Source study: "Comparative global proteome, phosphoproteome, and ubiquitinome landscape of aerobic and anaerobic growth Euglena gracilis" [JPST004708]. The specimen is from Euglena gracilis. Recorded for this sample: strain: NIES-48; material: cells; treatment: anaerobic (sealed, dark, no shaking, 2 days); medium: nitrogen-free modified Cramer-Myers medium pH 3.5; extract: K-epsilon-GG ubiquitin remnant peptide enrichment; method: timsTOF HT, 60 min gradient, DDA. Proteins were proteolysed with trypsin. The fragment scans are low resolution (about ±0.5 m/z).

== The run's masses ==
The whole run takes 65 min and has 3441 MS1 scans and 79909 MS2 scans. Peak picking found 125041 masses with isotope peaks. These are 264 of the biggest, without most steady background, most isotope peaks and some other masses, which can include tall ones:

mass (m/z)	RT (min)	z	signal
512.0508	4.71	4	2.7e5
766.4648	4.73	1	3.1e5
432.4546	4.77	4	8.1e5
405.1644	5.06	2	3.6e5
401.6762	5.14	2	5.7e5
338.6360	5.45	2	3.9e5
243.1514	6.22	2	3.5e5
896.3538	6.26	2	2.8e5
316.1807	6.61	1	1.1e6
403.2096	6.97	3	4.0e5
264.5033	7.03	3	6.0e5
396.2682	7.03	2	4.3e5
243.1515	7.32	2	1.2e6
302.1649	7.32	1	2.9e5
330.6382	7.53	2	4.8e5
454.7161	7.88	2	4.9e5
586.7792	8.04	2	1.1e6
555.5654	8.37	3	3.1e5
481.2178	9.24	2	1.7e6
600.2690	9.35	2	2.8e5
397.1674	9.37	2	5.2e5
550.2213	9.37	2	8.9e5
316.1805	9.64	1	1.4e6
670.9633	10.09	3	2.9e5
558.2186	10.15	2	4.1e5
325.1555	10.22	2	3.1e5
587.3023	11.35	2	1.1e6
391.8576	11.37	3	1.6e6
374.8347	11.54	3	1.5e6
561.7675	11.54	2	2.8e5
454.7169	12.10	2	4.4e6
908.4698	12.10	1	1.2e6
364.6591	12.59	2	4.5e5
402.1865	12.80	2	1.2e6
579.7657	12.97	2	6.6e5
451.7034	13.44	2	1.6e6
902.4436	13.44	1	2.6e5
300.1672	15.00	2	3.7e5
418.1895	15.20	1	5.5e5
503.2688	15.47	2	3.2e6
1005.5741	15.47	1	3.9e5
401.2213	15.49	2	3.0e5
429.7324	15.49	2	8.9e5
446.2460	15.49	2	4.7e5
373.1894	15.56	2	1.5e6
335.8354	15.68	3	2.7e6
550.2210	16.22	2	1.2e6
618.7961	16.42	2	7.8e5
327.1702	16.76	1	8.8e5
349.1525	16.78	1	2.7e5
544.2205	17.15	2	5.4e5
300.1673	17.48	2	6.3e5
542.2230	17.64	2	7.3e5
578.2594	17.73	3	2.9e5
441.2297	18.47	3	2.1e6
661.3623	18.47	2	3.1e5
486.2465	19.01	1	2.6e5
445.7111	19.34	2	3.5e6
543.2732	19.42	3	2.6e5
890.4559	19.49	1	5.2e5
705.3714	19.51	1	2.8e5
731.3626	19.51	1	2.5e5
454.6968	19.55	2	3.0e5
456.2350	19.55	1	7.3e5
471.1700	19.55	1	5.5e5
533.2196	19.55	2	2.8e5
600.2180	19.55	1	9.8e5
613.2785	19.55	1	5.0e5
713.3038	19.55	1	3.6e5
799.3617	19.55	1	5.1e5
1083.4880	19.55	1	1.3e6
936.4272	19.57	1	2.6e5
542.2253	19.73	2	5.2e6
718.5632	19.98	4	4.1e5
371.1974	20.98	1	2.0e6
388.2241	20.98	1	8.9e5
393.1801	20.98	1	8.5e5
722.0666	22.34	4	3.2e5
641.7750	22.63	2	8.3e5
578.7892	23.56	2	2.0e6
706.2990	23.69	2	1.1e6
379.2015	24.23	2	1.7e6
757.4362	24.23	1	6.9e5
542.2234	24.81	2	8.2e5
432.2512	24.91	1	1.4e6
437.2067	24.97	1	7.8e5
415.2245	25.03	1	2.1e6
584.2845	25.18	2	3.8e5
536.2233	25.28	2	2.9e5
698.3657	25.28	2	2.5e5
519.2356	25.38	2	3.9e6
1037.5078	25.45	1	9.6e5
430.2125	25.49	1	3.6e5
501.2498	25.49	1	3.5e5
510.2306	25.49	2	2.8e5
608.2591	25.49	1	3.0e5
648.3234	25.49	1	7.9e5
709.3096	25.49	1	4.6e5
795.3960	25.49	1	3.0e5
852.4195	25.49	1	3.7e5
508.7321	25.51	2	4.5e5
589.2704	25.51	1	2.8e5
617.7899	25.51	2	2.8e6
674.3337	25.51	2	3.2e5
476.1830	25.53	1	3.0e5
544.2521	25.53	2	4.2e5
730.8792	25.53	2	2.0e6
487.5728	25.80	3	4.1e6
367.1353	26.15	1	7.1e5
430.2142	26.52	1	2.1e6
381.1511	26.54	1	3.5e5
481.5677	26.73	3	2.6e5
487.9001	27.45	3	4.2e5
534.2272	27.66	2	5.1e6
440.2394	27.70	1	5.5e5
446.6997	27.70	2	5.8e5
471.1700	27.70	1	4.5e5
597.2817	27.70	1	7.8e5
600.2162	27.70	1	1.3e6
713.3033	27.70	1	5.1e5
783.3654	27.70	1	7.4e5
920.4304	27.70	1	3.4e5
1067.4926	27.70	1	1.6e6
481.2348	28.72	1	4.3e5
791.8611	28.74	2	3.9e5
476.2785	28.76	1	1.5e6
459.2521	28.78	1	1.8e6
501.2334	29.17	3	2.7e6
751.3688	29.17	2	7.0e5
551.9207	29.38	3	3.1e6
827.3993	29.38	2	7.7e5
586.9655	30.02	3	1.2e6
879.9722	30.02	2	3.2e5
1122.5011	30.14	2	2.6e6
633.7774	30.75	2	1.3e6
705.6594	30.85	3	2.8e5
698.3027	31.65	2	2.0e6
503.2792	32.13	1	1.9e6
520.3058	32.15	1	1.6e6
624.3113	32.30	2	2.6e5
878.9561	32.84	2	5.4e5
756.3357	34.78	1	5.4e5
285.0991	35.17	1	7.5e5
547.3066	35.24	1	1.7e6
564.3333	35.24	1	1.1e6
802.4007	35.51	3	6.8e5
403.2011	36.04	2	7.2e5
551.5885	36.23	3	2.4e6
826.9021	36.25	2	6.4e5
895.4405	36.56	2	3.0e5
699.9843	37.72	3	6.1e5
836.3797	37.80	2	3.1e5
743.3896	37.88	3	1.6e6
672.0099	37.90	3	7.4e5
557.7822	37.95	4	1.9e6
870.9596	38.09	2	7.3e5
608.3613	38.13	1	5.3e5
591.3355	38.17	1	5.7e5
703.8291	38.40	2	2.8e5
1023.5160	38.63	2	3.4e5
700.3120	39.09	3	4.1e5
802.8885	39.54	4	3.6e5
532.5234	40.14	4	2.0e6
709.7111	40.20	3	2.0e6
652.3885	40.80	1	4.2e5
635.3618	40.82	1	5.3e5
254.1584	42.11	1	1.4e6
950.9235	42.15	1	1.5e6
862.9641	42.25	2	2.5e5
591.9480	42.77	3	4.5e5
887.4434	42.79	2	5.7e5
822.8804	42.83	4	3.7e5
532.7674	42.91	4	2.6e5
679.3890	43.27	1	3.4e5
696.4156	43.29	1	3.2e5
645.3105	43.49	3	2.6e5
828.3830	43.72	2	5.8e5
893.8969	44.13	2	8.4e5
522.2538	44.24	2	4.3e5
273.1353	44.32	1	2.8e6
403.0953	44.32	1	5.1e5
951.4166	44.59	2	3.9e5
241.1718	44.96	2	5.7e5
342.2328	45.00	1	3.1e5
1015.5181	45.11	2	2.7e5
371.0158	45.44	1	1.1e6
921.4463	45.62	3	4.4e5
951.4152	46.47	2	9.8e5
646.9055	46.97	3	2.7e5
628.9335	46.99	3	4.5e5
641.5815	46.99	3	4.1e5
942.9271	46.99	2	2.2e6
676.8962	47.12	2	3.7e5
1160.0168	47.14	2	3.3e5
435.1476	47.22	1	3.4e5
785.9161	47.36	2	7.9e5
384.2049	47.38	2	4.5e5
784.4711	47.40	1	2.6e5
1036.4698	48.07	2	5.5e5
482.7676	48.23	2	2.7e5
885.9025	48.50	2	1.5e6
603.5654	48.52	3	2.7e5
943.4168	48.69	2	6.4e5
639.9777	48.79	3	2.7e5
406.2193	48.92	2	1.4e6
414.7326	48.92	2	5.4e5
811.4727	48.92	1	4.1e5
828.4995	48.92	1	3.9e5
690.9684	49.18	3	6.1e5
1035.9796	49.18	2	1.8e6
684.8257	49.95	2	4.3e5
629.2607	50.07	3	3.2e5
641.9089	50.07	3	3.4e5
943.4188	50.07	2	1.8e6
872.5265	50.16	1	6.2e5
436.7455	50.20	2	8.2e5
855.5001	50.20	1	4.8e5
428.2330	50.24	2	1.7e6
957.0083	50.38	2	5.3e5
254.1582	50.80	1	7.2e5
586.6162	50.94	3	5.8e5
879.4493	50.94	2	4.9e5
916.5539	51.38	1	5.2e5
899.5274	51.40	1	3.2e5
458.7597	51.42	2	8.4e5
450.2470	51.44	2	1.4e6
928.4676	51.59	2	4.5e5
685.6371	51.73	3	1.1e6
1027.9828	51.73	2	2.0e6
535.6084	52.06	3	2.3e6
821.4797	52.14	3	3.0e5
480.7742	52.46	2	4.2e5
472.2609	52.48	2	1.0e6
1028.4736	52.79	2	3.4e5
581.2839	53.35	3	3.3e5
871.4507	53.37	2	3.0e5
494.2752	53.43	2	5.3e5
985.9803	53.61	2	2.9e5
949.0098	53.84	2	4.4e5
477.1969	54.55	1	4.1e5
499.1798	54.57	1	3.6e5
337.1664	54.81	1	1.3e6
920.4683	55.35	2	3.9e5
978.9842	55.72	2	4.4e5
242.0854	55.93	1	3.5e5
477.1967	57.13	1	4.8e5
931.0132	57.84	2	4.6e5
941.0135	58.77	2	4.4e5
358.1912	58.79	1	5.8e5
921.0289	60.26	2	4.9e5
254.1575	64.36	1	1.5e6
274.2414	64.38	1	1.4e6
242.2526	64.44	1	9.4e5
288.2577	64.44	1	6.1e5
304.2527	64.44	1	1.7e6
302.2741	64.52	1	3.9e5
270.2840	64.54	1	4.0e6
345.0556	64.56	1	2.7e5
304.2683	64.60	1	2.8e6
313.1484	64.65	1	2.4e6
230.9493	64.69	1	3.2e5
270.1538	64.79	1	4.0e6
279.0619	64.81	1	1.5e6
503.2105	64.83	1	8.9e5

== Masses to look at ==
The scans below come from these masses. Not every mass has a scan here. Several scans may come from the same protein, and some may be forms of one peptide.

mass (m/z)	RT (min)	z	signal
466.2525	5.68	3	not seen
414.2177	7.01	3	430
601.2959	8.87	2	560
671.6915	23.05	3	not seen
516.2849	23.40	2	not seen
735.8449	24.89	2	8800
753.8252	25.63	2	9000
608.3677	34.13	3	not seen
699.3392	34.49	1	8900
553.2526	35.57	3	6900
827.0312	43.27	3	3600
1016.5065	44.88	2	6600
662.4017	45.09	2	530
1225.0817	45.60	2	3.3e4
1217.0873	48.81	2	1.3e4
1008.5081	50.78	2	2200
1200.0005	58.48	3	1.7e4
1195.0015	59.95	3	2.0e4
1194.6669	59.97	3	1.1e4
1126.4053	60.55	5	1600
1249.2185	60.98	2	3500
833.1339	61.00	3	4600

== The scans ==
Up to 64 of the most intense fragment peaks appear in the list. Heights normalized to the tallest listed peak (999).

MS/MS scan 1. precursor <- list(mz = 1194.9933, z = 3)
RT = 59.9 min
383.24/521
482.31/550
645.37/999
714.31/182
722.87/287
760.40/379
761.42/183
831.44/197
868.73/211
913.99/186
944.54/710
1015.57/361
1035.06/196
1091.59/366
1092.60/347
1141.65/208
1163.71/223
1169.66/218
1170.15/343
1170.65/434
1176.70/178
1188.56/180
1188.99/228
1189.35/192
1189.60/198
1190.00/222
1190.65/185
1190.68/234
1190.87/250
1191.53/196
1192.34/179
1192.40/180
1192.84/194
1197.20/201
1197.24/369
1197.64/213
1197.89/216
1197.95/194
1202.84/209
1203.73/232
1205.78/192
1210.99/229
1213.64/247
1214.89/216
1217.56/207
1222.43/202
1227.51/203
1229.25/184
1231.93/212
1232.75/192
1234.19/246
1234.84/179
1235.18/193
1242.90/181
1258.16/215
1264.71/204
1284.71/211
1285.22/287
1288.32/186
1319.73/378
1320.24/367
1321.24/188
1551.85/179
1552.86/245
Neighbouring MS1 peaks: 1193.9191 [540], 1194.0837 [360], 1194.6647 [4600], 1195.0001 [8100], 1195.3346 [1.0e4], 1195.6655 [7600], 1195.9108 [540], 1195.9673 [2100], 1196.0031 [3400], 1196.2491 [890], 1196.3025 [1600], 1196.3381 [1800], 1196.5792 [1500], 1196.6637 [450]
Fragment ions: y12 = 1217.56, y18++ = 913.99, y20++ = 1035.06, y21++ = 1091.59, y22++ = 1141.65, y23++ = 1170.15, y24++ = 1234.19, y26++ = 1320.24, b4 = 383.24, b5 = 482.31, b6 = 645.37, b7 = 760.40, b8 = 831.44, b9 = 944.54, b10 = 1015.57, b24-H2O++ = 1231.93, y25++ or b13-H2O = 1284.71, parent-H2O+++ = 1188.99, b7 13C = 761.42
Assignment: VLVAVYDALATQ[+0.9840]GVLLEGTLLKPNMVTPGVDSGIK
Confidence in the match: moderate, 75%
Other possibilities: VLVAVYDALATQGVLLEGTLLKPNMVTPGVDSGIK picked at isotope +1 (very low, 5%)
The extra dalton could be deamidation or an isotope peak.

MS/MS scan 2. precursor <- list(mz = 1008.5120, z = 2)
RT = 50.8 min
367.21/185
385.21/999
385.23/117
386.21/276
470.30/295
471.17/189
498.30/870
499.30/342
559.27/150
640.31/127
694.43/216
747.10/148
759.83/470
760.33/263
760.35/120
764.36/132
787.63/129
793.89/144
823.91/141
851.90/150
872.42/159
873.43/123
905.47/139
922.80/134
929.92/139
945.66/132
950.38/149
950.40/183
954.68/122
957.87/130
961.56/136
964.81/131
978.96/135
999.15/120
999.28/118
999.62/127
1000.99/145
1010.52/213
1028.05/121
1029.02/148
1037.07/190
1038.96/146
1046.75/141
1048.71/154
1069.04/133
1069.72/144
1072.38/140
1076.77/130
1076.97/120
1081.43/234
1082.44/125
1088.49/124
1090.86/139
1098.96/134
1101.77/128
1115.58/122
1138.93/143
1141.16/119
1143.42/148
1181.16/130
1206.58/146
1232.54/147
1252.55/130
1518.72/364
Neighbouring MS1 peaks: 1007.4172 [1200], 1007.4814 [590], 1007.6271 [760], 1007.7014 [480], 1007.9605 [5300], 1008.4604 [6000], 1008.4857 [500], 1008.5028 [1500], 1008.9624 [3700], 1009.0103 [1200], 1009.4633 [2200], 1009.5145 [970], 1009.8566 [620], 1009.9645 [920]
Fragment ions: y9 = 950.40, y10 = 1081.43, y15 = 1518.72, y15++ = 759.83, y17++ = 851.90, b4 = 385.21, b5 = 498.30, b7 = 694.43, b4-H2O = 367.21, a5 = 470.30, parent-H2O++ = 999.62, b5 13C = 499.30, y10 13C = 1082.44
Assignment: ISLALPVAAVMNC[+57.0215]ADNTGAK
Confidence in the match: high, 90%
Other possibilities: none in contention

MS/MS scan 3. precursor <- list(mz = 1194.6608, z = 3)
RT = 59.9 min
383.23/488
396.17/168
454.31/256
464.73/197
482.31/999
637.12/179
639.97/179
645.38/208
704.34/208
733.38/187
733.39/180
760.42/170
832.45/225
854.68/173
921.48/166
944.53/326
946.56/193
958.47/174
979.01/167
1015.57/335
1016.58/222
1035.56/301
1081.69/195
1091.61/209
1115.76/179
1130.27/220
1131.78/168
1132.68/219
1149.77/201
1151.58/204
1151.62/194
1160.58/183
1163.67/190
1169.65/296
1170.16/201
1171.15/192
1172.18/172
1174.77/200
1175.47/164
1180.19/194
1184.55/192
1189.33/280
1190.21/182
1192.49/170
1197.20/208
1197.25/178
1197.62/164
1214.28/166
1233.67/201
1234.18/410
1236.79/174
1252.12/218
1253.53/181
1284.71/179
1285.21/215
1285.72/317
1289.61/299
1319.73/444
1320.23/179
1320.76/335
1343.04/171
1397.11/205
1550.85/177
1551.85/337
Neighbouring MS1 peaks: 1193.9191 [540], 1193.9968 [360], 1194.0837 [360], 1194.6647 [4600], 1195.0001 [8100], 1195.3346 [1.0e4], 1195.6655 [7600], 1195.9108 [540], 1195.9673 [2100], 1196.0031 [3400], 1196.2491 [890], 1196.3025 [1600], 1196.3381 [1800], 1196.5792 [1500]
Fragment ions: y19++ = 979.01, y20++ = 1035.56, y21++ = 1091.61, y23++ = 1169.65, y24++ = 1234.18, y26++ = 1319.73, y30++ = 1550.85, b4 = 383.23, b5 = 482.31, b6 = 645.38, b7 = 760.42, b9 = 944.53, b10 = 1015.57, a5 = 454.31, b10 13C = 1016.58
Assignment: VLVAVYDALATQGVLLEGTLLKPNMVTPGVDSGIK
Confidence in the match: high, 90%
Other possibilities: none in contention

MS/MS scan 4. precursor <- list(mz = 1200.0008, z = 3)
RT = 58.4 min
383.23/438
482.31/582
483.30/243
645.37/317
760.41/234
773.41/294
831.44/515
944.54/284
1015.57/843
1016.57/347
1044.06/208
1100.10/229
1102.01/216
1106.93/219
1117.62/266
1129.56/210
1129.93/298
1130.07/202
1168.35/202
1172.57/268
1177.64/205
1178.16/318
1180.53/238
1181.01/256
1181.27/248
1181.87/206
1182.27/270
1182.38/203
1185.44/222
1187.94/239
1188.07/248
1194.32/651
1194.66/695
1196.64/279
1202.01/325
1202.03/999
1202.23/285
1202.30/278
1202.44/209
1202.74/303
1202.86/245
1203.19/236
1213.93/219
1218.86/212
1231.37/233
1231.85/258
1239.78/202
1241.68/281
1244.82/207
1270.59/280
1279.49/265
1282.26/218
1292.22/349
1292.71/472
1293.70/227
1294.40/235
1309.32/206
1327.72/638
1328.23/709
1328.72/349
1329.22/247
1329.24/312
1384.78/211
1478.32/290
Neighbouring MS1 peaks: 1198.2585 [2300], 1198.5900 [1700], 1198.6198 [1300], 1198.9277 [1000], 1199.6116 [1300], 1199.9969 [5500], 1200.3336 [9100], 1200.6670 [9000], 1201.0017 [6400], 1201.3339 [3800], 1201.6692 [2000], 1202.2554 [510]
Against scan 3, this peptide measures about 16.02 Da heavier. Recurring here: scan 3's b4, b5, b6, b7, b9 and b10. Shifted by that mass, divided by the ion's charge: that scan's y21++ to 1100.10, y23++ to 1177.64, y26++ to 1327.72.
Fragment ions: y21++ = 1100.10, y23++ = 1177.64, y24++ = 1241.68, y25++ = 1292.71, y26++ = 1327.72, y33+++ = 1129.56, b4 = 383.23, b5 = 482.31, b6 = 645.37, b7 = 760.41, b8 = 831.44, b9 = 944.54, b10 = 1015.57, b12 = 1244.82, b24-H2O++ = 1231.37, parent-H2O+++ = 1194.32, b5 13C = 483.30, b10 13C = 1016.57
Assignment: VLVAVYDALATQGVLLEGTLLKPNM[+15.9949]VTPGVDSGIK
Confidence in the match: high, 90%
Other possibilities: none in contention

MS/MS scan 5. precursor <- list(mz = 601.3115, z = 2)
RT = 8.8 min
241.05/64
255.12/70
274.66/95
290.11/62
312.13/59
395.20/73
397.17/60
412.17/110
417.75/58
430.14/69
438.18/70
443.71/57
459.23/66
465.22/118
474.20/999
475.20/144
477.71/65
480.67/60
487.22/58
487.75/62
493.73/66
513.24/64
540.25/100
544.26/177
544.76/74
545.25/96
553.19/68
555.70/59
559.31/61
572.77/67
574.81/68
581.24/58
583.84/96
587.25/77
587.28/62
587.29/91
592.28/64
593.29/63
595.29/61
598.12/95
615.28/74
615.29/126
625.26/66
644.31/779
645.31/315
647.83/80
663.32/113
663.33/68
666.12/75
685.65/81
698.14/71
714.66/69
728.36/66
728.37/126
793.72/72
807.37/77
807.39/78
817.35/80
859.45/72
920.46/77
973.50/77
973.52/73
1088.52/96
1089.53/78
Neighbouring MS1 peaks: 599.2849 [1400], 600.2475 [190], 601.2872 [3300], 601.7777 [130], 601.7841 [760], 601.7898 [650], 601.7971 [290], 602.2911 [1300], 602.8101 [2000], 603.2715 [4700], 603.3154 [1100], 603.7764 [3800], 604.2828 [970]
Fragment ions: y2 = 290.11, y4 = 474.20, y5 = 587.29, y6 = 644.31, y7++ = 443.71, y8 = 973.50, y8++ = 487.22, y9 = 1088.52, y9++ = 544.76, b5 = 615.29, b6 = 728.37, b4-H2O = 540.25, b7-H2O = 807.39, y4 13C = 475.20, y6 13C = 645.31, y9 13C = 1089.53
Assignment: IDSK[+114.0429]GLPSDR
Confidence in the match: very high, 99%
Other possibilities: none in contention

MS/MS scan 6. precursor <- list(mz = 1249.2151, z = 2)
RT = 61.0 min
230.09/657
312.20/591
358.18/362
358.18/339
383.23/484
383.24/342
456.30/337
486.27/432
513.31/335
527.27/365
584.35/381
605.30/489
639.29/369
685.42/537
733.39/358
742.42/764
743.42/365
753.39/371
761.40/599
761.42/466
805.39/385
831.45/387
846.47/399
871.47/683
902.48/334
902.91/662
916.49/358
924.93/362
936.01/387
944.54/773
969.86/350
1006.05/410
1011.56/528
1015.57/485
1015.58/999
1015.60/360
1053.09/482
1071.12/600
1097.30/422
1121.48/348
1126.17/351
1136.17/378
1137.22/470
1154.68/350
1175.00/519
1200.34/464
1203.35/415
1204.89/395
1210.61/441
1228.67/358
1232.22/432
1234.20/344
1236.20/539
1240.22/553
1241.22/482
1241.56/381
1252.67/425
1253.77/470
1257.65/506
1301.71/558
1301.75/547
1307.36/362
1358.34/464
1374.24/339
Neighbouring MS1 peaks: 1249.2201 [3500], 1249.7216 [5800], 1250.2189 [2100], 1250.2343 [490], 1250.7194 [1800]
Compared with scan 3, the neutral mass is about 1084.54 Da lighter. Recurring here: that scan's b4, b9 and b10.
Fragment ions: y2 = 230.09, y3 = 358.18, y5 = 584.35, y6 = 685.42, y7 = 742.42, y8 = 871.47, y12 = 1253.77, b3 = 312.20, b4 = 383.23, b8 = 831.45, b9 = 944.54, b10 = 1015.58, b13 = 1301.71, parent-H2O++ = 1240.22, y7 13C = 743.42
Assignment: VLVAVYDALATQGVLLEGTLLKPN
Confidence in the match: very high, 99%
Other possibilities: none in contention

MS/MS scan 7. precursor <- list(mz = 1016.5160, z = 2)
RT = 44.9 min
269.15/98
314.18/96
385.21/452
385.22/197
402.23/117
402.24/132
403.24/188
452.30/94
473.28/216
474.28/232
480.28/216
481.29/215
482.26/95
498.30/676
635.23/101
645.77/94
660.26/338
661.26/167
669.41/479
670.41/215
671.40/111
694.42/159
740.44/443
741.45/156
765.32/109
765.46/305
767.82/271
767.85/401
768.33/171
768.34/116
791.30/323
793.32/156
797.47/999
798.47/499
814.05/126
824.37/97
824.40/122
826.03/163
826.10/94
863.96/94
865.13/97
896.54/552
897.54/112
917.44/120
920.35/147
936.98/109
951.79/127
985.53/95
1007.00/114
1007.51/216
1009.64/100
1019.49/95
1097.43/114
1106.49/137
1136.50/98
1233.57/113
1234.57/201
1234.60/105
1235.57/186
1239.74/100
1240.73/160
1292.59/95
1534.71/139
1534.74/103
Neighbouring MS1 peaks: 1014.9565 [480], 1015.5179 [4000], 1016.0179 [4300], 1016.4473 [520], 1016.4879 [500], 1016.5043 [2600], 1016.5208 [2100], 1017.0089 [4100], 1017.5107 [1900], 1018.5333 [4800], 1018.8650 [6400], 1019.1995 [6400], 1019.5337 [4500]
Relative to scan 2, the neutral mass is about 16.01 Da heavier. Recurring here: that scan's b4, b5 and b7. Moved by the same mass, divided by the ion's charge: that scan's y10 to 1097.43, y15 to 1534.71, y15++ to 767.85.
Fragment ions: y10 = 1097.43, y15 = 1534.71, y15++ = 767.85, y16++ = 824.40, b3 = 314.18, b4 = 385.21, b5 = 498.30, b7 = 694.42, b8 = 765.46, y5-NH3 = 473.28, b5-H2O = 480.28, b10-H2O = 917.44, parent-H2O++ = 1007.51
Assignment: ISLALPVAAVM[+15.9949]NC[+57.0215]ADNTGAK
Confidence in the match: high, 90%
Other possibilities: none in contention

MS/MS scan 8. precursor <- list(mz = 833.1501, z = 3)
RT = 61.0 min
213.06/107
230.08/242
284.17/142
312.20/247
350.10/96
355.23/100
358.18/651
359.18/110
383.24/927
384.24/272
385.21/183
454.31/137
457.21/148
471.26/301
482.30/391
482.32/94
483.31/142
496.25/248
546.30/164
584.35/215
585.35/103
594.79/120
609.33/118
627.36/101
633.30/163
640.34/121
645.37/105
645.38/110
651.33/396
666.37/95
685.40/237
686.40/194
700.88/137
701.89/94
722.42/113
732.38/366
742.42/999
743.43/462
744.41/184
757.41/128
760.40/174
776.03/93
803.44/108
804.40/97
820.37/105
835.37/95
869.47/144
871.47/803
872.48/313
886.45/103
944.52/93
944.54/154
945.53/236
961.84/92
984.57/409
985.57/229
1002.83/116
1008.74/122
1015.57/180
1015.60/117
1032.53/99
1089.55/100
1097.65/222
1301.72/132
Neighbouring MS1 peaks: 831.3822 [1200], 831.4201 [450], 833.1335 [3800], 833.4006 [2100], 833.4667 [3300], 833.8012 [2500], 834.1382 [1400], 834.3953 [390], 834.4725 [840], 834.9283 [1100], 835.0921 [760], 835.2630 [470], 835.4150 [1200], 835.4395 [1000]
Same neutral mass as scan 6, at another charge and at about the same time. Shared peaks include that scan's b10, b13, y2, y3, y5, y6, y7 and y8.
Fragment ions: y2 = 230.08, y3 = 358.18, y4 = 471.26, y5 = 584.35, y6 = 685.40, y7 = 742.42, y8 = 871.47, y9 = 984.57, y10 = 1097.65, y19++ = 1008.74, b3 = 312.20, b4 = 383.24, b5 = 482.30, b6 = 645.38, b7 = 760.40, b9 = 944.54, b10 = 1015.57, b13 = 1301.72, b13++ = 651.33, b14++ = 700.88, b15++ = 757.41, a3 = 284.17, a4 = 355.23, a7 = 732.38, a8 = 803.44, b2 or y2-NH3 = 213.06, a5 or y4-NH3 = 454.31, y12++ or b6-H2O = 627.36, y17++ or b17-H2O++ = 869.47, y3 13C = 359.18, b4 13C = 384.24, y5 13C = 585.35, y7 13C = 743.43, y8 13C = 872.48, y9 13C = 985.57
Assignment: VLVAVYDALATQGVLLEGTLLKPN
Confidence in the match: very high, 99%
Other possibilities: none in contention

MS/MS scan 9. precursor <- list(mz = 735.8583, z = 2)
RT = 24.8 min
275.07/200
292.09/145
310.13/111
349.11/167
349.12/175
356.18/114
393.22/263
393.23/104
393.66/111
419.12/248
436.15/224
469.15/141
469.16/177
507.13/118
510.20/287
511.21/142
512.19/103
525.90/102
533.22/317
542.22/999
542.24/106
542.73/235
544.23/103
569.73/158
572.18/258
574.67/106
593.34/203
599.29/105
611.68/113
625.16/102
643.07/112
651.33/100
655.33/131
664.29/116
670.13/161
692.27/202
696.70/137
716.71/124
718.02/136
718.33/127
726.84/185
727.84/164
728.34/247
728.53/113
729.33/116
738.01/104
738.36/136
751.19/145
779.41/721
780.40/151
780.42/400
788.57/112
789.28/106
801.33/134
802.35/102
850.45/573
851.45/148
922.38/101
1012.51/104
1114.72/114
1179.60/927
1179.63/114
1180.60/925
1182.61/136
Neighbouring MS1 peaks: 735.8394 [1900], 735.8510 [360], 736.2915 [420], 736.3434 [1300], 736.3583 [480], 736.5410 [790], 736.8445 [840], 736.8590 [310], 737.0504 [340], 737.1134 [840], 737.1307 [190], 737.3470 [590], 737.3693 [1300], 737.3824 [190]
Fragment ions: y3 = 393.22, y5 = 593.34, y7 = 779.41, y8 = 850.45, y12 = 1179.60, b2 = 292.09, b3 = 349.12, b4 = 436.15, b7 = 692.27, b2-NH3 = 275.07, b4-NH3 = 419.12, a7 = 664.29, parent-H2O++ = 726.84, y7 13C = 780.40, y8 13C = 851.45
Assignment: YQGSGQAGESLFVK
Confidence in the match: very high, 99%
Other possibilities: none in contention

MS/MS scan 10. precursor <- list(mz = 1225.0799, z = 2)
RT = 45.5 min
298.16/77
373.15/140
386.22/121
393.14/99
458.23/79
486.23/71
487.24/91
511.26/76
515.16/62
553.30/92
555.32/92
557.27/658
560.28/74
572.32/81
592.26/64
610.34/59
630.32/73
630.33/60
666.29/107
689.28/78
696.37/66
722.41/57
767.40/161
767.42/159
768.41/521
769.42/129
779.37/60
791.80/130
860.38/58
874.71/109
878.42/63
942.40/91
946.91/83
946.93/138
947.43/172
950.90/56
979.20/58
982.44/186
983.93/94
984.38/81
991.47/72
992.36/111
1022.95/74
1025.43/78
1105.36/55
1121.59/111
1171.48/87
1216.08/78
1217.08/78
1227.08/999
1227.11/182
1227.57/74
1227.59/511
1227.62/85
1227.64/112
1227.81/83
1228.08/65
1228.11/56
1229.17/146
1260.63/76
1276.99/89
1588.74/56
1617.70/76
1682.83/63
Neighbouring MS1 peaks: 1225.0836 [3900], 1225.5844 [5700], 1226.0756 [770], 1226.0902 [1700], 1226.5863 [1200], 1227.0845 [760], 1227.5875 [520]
Fragment ions: y6 = 630.32, y8 = 878.42, y11 = 1227.59, y16 = 1682.83, y18++ = 947.43, y19++ = 982.44, b4 = 373.15, b5 = 486.23, b6 = 557.27, b8 = 767.40, y5-H2O = 555.32, y8-H2O = 860.38, b3-H2O = 298.16, a5 = 458.23, parent-H2O++ = 1216.08
Assignment: VDTGIAPLPGADDEGYTM[+15.9949]GLDGLR
Confidence in the match: high, 90%
Other possibilities: none in contention

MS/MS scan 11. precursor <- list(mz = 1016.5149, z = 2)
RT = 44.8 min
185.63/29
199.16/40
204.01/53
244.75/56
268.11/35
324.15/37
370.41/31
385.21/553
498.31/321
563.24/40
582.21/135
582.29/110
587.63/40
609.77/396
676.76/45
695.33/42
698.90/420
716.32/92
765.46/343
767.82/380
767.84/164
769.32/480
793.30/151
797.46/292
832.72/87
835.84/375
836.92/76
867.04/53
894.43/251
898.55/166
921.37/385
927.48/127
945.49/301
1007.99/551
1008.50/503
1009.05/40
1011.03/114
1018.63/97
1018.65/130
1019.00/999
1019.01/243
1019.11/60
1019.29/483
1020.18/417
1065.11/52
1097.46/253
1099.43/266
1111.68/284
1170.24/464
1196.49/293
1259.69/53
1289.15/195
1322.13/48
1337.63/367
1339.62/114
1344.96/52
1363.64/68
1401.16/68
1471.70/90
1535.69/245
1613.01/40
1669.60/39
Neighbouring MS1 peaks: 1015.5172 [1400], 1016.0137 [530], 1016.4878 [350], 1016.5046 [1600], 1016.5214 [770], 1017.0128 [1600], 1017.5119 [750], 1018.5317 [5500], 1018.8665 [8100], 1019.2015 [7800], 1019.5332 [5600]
Same precursor as scan 7 and at about the same time. Recurring here: that scan's b4, b5, b8, y10 and y15++.
Fragment ions: y10 = 1097.46, y11 = 1196.49, y15++ = 767.82, b4 = 385.21, b5 = 498.31, b8 = 765.46, b13-NH3 = 1339.62, parent-NH3++ = 1008.50
Assignment: ISLALPVAAVM[+15.9949]NC[+57.0215]ADNTGAK
Confidence in the match: high, 90%
Other possibilities: none in contention

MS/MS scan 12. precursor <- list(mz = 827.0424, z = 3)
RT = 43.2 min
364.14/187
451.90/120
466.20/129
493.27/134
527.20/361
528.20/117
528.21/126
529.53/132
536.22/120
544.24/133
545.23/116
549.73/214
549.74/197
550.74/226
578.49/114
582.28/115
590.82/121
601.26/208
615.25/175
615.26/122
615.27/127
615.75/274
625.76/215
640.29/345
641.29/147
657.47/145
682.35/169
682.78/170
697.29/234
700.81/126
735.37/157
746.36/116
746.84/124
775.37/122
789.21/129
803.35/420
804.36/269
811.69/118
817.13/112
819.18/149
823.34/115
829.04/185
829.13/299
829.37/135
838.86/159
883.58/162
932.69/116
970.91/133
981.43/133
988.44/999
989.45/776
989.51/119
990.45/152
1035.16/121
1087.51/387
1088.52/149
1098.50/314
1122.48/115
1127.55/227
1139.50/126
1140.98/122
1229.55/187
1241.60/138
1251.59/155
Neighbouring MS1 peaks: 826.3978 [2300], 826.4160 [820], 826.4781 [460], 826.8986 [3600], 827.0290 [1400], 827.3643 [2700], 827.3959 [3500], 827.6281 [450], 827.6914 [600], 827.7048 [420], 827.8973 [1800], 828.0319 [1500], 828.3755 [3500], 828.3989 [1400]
Fragment ions: y3 = 364.14, y4 = 527.20, y5 = 640.29, y6 = 803.35, y7++ = 466.20, y8 = 988.44, y9 = 1087.51, y9++ = 544.24, y10++ = 625.76, b5 = 582.28, b10 = 1098.50, b10++ = 549.73, b11 = 1229.55, b11++ = 615.75, b12++ = 697.29, b13++ = 746.84, b15++ = 838.86, y4 13C = 528.20, y5 13C = 641.29, y6 13C = 804.36, y8 13C = 989.45, y9 13C = 1088.52
Assignment: VTHLMVAC[+57.0215]EGMYVGQYIYC[+57.0215]GK
Confidence in the match: very high, 99%
Other possibilities: none in contention

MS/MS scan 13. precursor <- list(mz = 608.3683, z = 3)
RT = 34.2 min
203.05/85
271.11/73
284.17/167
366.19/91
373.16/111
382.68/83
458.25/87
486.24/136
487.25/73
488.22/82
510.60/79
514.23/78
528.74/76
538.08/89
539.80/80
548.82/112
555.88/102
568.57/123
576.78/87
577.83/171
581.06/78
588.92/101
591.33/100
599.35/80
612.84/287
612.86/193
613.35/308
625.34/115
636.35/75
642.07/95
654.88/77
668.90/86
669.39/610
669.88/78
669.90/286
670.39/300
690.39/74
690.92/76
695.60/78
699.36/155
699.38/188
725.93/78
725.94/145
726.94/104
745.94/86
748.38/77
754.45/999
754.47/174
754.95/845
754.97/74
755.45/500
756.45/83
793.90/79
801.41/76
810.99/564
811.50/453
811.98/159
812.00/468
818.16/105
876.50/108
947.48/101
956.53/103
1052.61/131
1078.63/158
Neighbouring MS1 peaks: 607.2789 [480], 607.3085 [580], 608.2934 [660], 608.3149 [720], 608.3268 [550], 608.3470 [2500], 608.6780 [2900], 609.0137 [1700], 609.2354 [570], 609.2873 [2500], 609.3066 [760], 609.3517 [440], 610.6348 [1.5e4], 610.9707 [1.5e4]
Fragment ions: y10++ = 548.82, y11++ = 577.83, y12++ = 613.35, y13++ = 669.39, y14++ = 725.94, y15++ = 754.45, y16++ = 810.99, y17++ = 876.50, b2 = 203.05, b4 = 373.16, b5 = 486.24, b6 = 599.35, b12++ = 555.88, a5 = 458.25, a8 = 699.38
Assignment: AMIGLIAGGGRIEKPVLK
Confidence in the match: very high, 99%
Other possibilities: none in contention

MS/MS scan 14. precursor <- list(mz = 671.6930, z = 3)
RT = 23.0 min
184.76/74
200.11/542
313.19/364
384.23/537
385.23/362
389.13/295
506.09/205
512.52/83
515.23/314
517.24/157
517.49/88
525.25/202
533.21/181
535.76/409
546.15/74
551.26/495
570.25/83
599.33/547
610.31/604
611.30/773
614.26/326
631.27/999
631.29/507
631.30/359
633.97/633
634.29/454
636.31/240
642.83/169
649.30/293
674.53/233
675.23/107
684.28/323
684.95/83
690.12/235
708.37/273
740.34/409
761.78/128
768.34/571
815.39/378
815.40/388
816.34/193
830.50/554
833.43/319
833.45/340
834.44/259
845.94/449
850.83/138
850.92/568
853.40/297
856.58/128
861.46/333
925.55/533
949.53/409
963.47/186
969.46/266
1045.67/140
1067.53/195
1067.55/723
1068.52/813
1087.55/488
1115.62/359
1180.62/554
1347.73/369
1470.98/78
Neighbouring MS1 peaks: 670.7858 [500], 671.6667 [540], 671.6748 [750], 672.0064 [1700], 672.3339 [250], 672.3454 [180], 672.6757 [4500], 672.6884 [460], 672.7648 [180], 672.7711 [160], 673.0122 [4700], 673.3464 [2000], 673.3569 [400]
Fragment ions: y5 = 517.24, y6 = 631.27, y7 = 768.34, y10 = 1067.55, y11 = 1180.62, y15+++ = 515.23, y16++ = 815.40, y17++ = 850.92, y18+++ = 610.31, y19+++ = 633.97, b3 = 313.19, b4 = 384.23, b7 = 599.33, b9 = 833.45, b11 = 1045.67, b17+++ = 570.25, y10-H2O++ = 525.25, b17-H2O++ = 845.94
Assignment: LAKASGAYAIVISHNPDTGK
Confidence in the match: very high, 99%
Other possibilities: none in contention

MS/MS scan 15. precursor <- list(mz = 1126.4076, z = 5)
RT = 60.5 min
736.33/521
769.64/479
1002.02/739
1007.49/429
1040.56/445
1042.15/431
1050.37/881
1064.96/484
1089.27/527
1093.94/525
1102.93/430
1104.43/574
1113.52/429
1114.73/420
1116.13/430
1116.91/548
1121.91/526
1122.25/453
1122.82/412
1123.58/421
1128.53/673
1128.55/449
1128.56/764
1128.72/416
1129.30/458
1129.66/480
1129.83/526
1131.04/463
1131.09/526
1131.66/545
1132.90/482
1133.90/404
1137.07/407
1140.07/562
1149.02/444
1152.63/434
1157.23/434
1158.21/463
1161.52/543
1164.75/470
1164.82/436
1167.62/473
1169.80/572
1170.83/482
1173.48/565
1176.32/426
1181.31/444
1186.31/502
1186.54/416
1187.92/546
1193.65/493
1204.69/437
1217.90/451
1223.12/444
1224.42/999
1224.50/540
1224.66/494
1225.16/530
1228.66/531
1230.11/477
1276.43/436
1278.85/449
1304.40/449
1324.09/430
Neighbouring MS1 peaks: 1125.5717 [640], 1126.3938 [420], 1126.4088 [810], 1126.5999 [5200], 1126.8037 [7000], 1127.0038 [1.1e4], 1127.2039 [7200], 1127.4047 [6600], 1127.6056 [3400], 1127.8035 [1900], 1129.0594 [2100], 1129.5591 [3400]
Fragment ions: -
Assignment: no confident match

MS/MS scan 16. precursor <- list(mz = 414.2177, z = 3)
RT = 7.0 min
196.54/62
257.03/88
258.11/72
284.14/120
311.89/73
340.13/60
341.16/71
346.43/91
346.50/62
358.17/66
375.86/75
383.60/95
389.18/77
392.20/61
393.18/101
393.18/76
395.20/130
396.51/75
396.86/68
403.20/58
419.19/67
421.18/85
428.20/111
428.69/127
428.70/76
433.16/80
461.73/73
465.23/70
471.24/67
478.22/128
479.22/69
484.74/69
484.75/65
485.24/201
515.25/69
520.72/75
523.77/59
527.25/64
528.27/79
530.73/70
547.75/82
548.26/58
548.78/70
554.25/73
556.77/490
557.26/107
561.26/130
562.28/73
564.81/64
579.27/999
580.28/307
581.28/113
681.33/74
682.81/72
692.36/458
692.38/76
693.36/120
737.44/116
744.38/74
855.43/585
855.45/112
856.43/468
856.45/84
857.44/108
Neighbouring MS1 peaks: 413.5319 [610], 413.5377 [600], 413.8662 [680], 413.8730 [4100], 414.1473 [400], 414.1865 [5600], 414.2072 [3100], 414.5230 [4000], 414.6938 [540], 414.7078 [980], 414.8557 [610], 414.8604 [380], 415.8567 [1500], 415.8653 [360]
Fragment ions: y2 = 284.14, y3 = 341.16, y4 = 478.22, y5 = 579.27, y6 = 692.36, y7 = 855.43, y7++ = 428.69, y8++ = 485.24, y9++ = 528.27, y10++ = 556.77, y11+++ = 395.20, y5-H2O = 561.26, b11++ or y10-H2O++ = 547.75, y5 13C = 580.28
Assignment: GAGSIYITHGHK
Confidence in the match: very high, 99%
Other possibilities: none in contention

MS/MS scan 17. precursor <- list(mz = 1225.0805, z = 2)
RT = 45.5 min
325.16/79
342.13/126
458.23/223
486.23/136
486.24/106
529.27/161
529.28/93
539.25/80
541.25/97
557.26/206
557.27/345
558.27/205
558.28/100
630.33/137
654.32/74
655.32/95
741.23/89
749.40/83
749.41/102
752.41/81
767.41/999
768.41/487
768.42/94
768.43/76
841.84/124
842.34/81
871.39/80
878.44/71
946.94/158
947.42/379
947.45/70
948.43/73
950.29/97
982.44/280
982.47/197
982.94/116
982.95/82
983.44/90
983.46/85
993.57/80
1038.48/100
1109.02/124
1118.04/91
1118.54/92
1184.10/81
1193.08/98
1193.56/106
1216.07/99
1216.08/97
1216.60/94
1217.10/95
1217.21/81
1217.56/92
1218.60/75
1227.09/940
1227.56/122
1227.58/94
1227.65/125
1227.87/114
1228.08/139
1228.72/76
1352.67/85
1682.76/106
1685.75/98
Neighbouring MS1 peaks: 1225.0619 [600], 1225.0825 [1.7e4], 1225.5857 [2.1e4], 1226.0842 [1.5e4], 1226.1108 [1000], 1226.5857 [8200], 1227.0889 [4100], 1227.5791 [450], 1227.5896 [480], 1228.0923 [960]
The same precursor as scan 10 and at about the same time. Shared peaks include scan 10's b6, b8, y6, y8, y11, y16, y18++ and y19++.
Fragment ions: y6 = 630.33, y8 = 878.44, y11 = 1227.65, y16 = 1682.76, y16++ = 841.84, y18++ = 947.42, y19++ = 982.44, y22++ = 1118.04, b5 = 486.23, b6 = 557.27, b7 = 654.32, b8 = 767.41, b6-H2O = 539.25, b8-H2O = 749.41, a5 = 458.23, a6 = 529.27, parent-H2O++ = 1216.07, b8 13C = 768.41
Assignment: VDTGIAPLPGADDEGYTM[+15.9949]GLDGLR
Confidence in the match: high, 90%
Other possibilities: none in contention

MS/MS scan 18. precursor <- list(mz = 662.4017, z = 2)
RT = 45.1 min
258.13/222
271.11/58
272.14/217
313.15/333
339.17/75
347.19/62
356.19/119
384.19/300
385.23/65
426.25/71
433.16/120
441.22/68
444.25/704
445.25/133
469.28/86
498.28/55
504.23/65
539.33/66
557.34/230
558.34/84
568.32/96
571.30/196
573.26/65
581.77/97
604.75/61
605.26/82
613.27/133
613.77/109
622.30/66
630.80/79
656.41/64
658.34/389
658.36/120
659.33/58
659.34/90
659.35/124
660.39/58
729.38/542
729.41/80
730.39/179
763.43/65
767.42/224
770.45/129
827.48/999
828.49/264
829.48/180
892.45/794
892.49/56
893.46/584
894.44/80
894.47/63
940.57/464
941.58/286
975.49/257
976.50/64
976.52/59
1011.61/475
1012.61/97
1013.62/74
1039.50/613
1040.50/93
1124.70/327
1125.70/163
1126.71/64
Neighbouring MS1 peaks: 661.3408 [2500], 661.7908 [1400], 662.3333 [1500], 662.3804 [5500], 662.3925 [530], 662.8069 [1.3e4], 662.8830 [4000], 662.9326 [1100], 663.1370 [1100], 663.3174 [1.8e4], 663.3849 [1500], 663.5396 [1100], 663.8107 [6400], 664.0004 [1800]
Fragment ions: y3 = 347.19, y4 = 444.25, y5 = 557.34, y6 = 656.41, y7 = 770.45, y8 = 827.48, y9 = 940.57, y10 = 1011.61, y11 = 1124.70, b3 = 313.15, b4 = 384.19, b8 = 767.42, y4-H2O = 426.25, y5-H2O = 539.33, a4 = 356.19, a5 = 469.28, b4 13C = 385.23, y4 13C = 445.25, y5 13C = 558.34, y8 13C = 828.49, y9 13C = 941.58, y10 13C = 1012.61, y11 13C = 1125.70
Assignment: AQLAIGNVLPLSK
Confidence in the match: very high, 99%
Other possibilities: none in contention

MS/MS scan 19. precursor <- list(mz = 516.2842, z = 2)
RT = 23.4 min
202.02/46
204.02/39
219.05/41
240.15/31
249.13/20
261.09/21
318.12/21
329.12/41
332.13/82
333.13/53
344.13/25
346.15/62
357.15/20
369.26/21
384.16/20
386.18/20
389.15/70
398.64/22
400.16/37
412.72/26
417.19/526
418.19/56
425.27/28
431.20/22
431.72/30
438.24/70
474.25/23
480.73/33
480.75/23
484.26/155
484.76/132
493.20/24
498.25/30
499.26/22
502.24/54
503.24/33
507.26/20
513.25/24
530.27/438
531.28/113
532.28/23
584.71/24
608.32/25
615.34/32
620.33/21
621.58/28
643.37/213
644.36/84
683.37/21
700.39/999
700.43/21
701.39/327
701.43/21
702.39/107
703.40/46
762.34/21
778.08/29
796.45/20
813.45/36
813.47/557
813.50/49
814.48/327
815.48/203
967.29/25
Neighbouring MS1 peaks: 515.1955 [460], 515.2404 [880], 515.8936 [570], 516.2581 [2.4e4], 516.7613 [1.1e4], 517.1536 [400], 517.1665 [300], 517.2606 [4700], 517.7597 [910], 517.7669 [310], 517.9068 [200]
Fragment ions: y4 = 346.15, y5 = 417.19, y6 = 530.27, y7 = 643.37, y8 = 700.39, y9 = 813.47, y10++ = 480.75, b2 = 219.05, b3 = 332.13, b4 = 389.15, b5 = 502.24, b6 = 615.34, y4-NH3 = 329.12, y5-NH3 = 400.16, y6-NH3 = 513.25, y8-NH3 = 683.37, y9-NH3 = 796.45, b5-H2O = 484.26, a5 = 474.25, y5 13C = 418.19, y6 13C = 531.28, y7 13C = 644.36
Assignment: AM[+15.9949]IGLIAGGGR
Confidence in the match: very high, 99%
Other possibilities: none in contention

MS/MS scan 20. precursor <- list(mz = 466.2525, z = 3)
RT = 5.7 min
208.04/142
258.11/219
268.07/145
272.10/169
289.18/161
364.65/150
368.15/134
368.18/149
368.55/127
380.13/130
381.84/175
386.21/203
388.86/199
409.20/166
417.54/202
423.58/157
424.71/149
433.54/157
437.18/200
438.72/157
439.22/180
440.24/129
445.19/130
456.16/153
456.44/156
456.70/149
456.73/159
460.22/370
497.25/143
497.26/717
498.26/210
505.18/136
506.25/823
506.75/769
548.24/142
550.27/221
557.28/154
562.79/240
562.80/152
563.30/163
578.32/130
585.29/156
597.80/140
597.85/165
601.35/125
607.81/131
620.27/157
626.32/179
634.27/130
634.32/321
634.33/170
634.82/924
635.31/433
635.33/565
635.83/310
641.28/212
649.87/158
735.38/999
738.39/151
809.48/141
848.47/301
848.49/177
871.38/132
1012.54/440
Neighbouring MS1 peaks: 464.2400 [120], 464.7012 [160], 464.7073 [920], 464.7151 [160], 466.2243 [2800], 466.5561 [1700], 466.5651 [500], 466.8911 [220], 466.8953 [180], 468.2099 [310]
Relative to scan 16, this peptide measures about 156.10 Da heavier. Shifted by that mass: that scan's y2 to 440.24 (y3 here), y3 to 497.26 (y4 here), y4 to 634.32 (y5 here), y5 to 735.38 (y6 here), y6 to 848.47 (y7 here).
Fragment ions: y3 = 440.24, y4 = 497.26, y5 = 634.32, y6 = 735.38, y7 = 848.47, y8++ = 506.25, y9++ = 562.79, y11++ = 634.82, b5 = 386.21, b11++ = 548.24, y6++ or b5-H2O = 368.15, parent-H2O+++ = 460.22, y4 13C = 498.26
Assignment: GAGSIYITHGHKR
Confidence in the match: very high, 99%
Other possibilities: none in contention

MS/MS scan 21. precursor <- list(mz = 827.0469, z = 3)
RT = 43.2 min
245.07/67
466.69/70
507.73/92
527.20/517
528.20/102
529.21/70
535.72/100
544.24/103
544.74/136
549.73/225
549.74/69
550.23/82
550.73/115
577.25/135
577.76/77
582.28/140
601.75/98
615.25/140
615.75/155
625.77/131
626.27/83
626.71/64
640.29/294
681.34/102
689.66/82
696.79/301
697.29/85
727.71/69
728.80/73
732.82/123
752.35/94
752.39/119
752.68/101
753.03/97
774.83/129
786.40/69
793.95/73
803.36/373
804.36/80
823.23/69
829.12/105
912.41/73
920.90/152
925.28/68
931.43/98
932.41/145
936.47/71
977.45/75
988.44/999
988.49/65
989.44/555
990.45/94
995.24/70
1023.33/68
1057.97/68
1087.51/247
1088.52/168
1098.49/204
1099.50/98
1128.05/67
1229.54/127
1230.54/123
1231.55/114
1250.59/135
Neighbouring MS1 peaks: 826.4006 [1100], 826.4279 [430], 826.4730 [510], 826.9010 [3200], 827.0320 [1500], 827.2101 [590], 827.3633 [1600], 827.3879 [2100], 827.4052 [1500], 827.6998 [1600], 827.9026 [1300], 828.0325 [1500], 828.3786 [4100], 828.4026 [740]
The same precursor as scan 12 and at about the same time. Recurring here: scan 12's b12++, y4, y5, y6, y8, y9, y9++ and y10++.
Fragment ions: y4 = 527.20, y5 = 640.29, y6 = 803.36, y7 = 931.43, y8 = 988.44, y9 = 1087.51, y9++ = 544.24, y10 = 1250.59, y10++ = 625.77, b5 = 582.28, b6 = 681.34, b7 = 752.39, b8 = 912.41, b10 = 1098.49, b10++ = 549.73, b11 = 1229.54, b11++ = 615.75, b12++ = 696.79, b14++ = 774.83, b16++ = 920.90, b17++ = 977.45, y6-NH3 = 786.40, y4 13C = 528.20, y6 13C = 804.36, y9 13C = 1088.52, b10 13C = 1099.50, b11 13C = 1230.54
Assignment: VTHLMVAC[+57.0215]EGMYVGQYIYC[+57.0215]GK
Confidence in the match: very high, 99%
Other possibilities: none in contention

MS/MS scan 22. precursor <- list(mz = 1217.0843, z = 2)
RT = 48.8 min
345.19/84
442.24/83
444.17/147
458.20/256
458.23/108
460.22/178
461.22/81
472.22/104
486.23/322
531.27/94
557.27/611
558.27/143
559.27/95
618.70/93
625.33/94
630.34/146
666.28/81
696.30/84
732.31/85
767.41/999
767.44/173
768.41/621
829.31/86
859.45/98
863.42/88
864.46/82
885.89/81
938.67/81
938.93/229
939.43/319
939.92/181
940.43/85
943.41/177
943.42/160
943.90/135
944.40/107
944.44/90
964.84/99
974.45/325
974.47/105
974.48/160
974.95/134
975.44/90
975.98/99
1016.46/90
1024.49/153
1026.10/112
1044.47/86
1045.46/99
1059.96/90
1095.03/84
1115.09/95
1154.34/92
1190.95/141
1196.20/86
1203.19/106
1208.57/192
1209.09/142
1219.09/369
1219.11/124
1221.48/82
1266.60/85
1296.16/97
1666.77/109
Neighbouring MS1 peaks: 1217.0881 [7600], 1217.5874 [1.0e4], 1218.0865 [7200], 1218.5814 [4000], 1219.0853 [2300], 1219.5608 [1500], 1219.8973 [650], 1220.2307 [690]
Against scan 10, the neutral mass is about 15.99 Da lighter. The peaks in common include scan 10's b5, b6, b8 and y6. Shifted by that mass, divided by the ion's charge: that scan's y16 to 1666.77, y18++ to 939.43.
Fragment ions: y3 = 345.19, y4 = 460.22, y6 = 630.34, y16 = 1666.77, y18++ = 939.43, b5 = 486.23, b6 = 557.27, b8 = 767.41, b9 = 864.46, y4-H2O = 442.24, b11-H2O = 974.48, a5 = 458.20, b6 13C = 558.27
Assignment: VDTGIAPLPGADDEGYTMGLDGLR
Confidence in the match: high, 90%
Other possibilities: none in contention

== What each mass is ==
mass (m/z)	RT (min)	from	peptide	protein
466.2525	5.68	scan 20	GAGSIYITHGHKR	60S large subunit ribosomal protein uL2 (A0A7L5NWP8)
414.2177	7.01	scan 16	GAGSIYITHGHK	60S large subunit ribosomal protein uL2 (A0A7L5NWP8)
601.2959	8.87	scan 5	IDSK[+114.0429]GLPSDR	alp
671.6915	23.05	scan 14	LAKASGAYAIVISHNPDTGK	60S large subunit ribosomal protein uL2 (A0A7L5NWP8)
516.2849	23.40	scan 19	AM[+15.9949]IGLIAGGGR	60S large subunit ribosomal protein uL2 (A0A7L5NWP8)
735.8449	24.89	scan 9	YQGSGQAGESLFVK	alp
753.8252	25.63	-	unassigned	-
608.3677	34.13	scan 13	AMIGLIAGGGRIEKPVLK	60S large subunit ribosomal protein uL2 (A0A7L5NWP8)
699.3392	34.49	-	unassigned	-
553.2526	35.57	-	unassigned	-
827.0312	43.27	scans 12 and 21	VTHLMVAC[+57.0215]EGMYVGQYIYC[+57.0215]GK	60S large subunit ribosomal protein uL2 (A0A7L5NWP8)
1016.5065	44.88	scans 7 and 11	ISLALPVAAVM[+15.9949]NC[+57.0215]ADNTGAK	60S large subunit ribosomal protein uL14 (A0A7L5NZV8)
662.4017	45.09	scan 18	AQLAIGNVLPLSK	60S large subunit ribosomal protein uL2 (A0A7L5NWP8)
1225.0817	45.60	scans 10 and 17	VDTGIAPLPGADDEGYTM[+15.9949]GLDGLR	alp
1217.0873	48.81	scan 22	VDTGIAPLPGADDEGYTMGLDGLR	alp
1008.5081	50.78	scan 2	ISLALPVAAVMNC[+57.0215]ADNTGAK	60S large subunit ribosomal protein uL14 (A0A7L5NZV8)
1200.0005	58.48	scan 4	VLVAVYDALATQGVLLEGTLLKPNM[+15.9949]VTPGVDSGIK	alp
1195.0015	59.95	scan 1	VLVAVYDALATQ[+0.9840]GVLLEGTLLKPNMVTPGVDSGIK (uncertain)	alp
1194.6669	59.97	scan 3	VLVAVYDALATQGVLLEGTLLKPNMVTPGVDSGIK	alp
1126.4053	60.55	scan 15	unassigned	-
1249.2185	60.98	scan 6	VLVAVYDALATQGVLLEGTLLKPN	alp
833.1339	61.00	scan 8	VLVAVYDALATQGVLLEGTLLKPN	alp

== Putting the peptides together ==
- Scans 1, 3, 4, 5, 6, 8, 9, 10, 17 and 22: 5 peptides of Fructose-bisphosphate aldolase (alp, Q42728, Euglena gracilis). These scans cover residues 246-269, 291-300, 347-381 and 477-490 of its 494 residues.
- Scans 12, 13, 14, 16, 18, 19, 20 and 21: 7 peptides of 60S large subunit ribosomal protein uL2 (A0A7L5NWP8, Euglena gracilis). These scans cover residues 11-23, 72-92, 94-106, 126-145 and 164-181 of its 264 residues.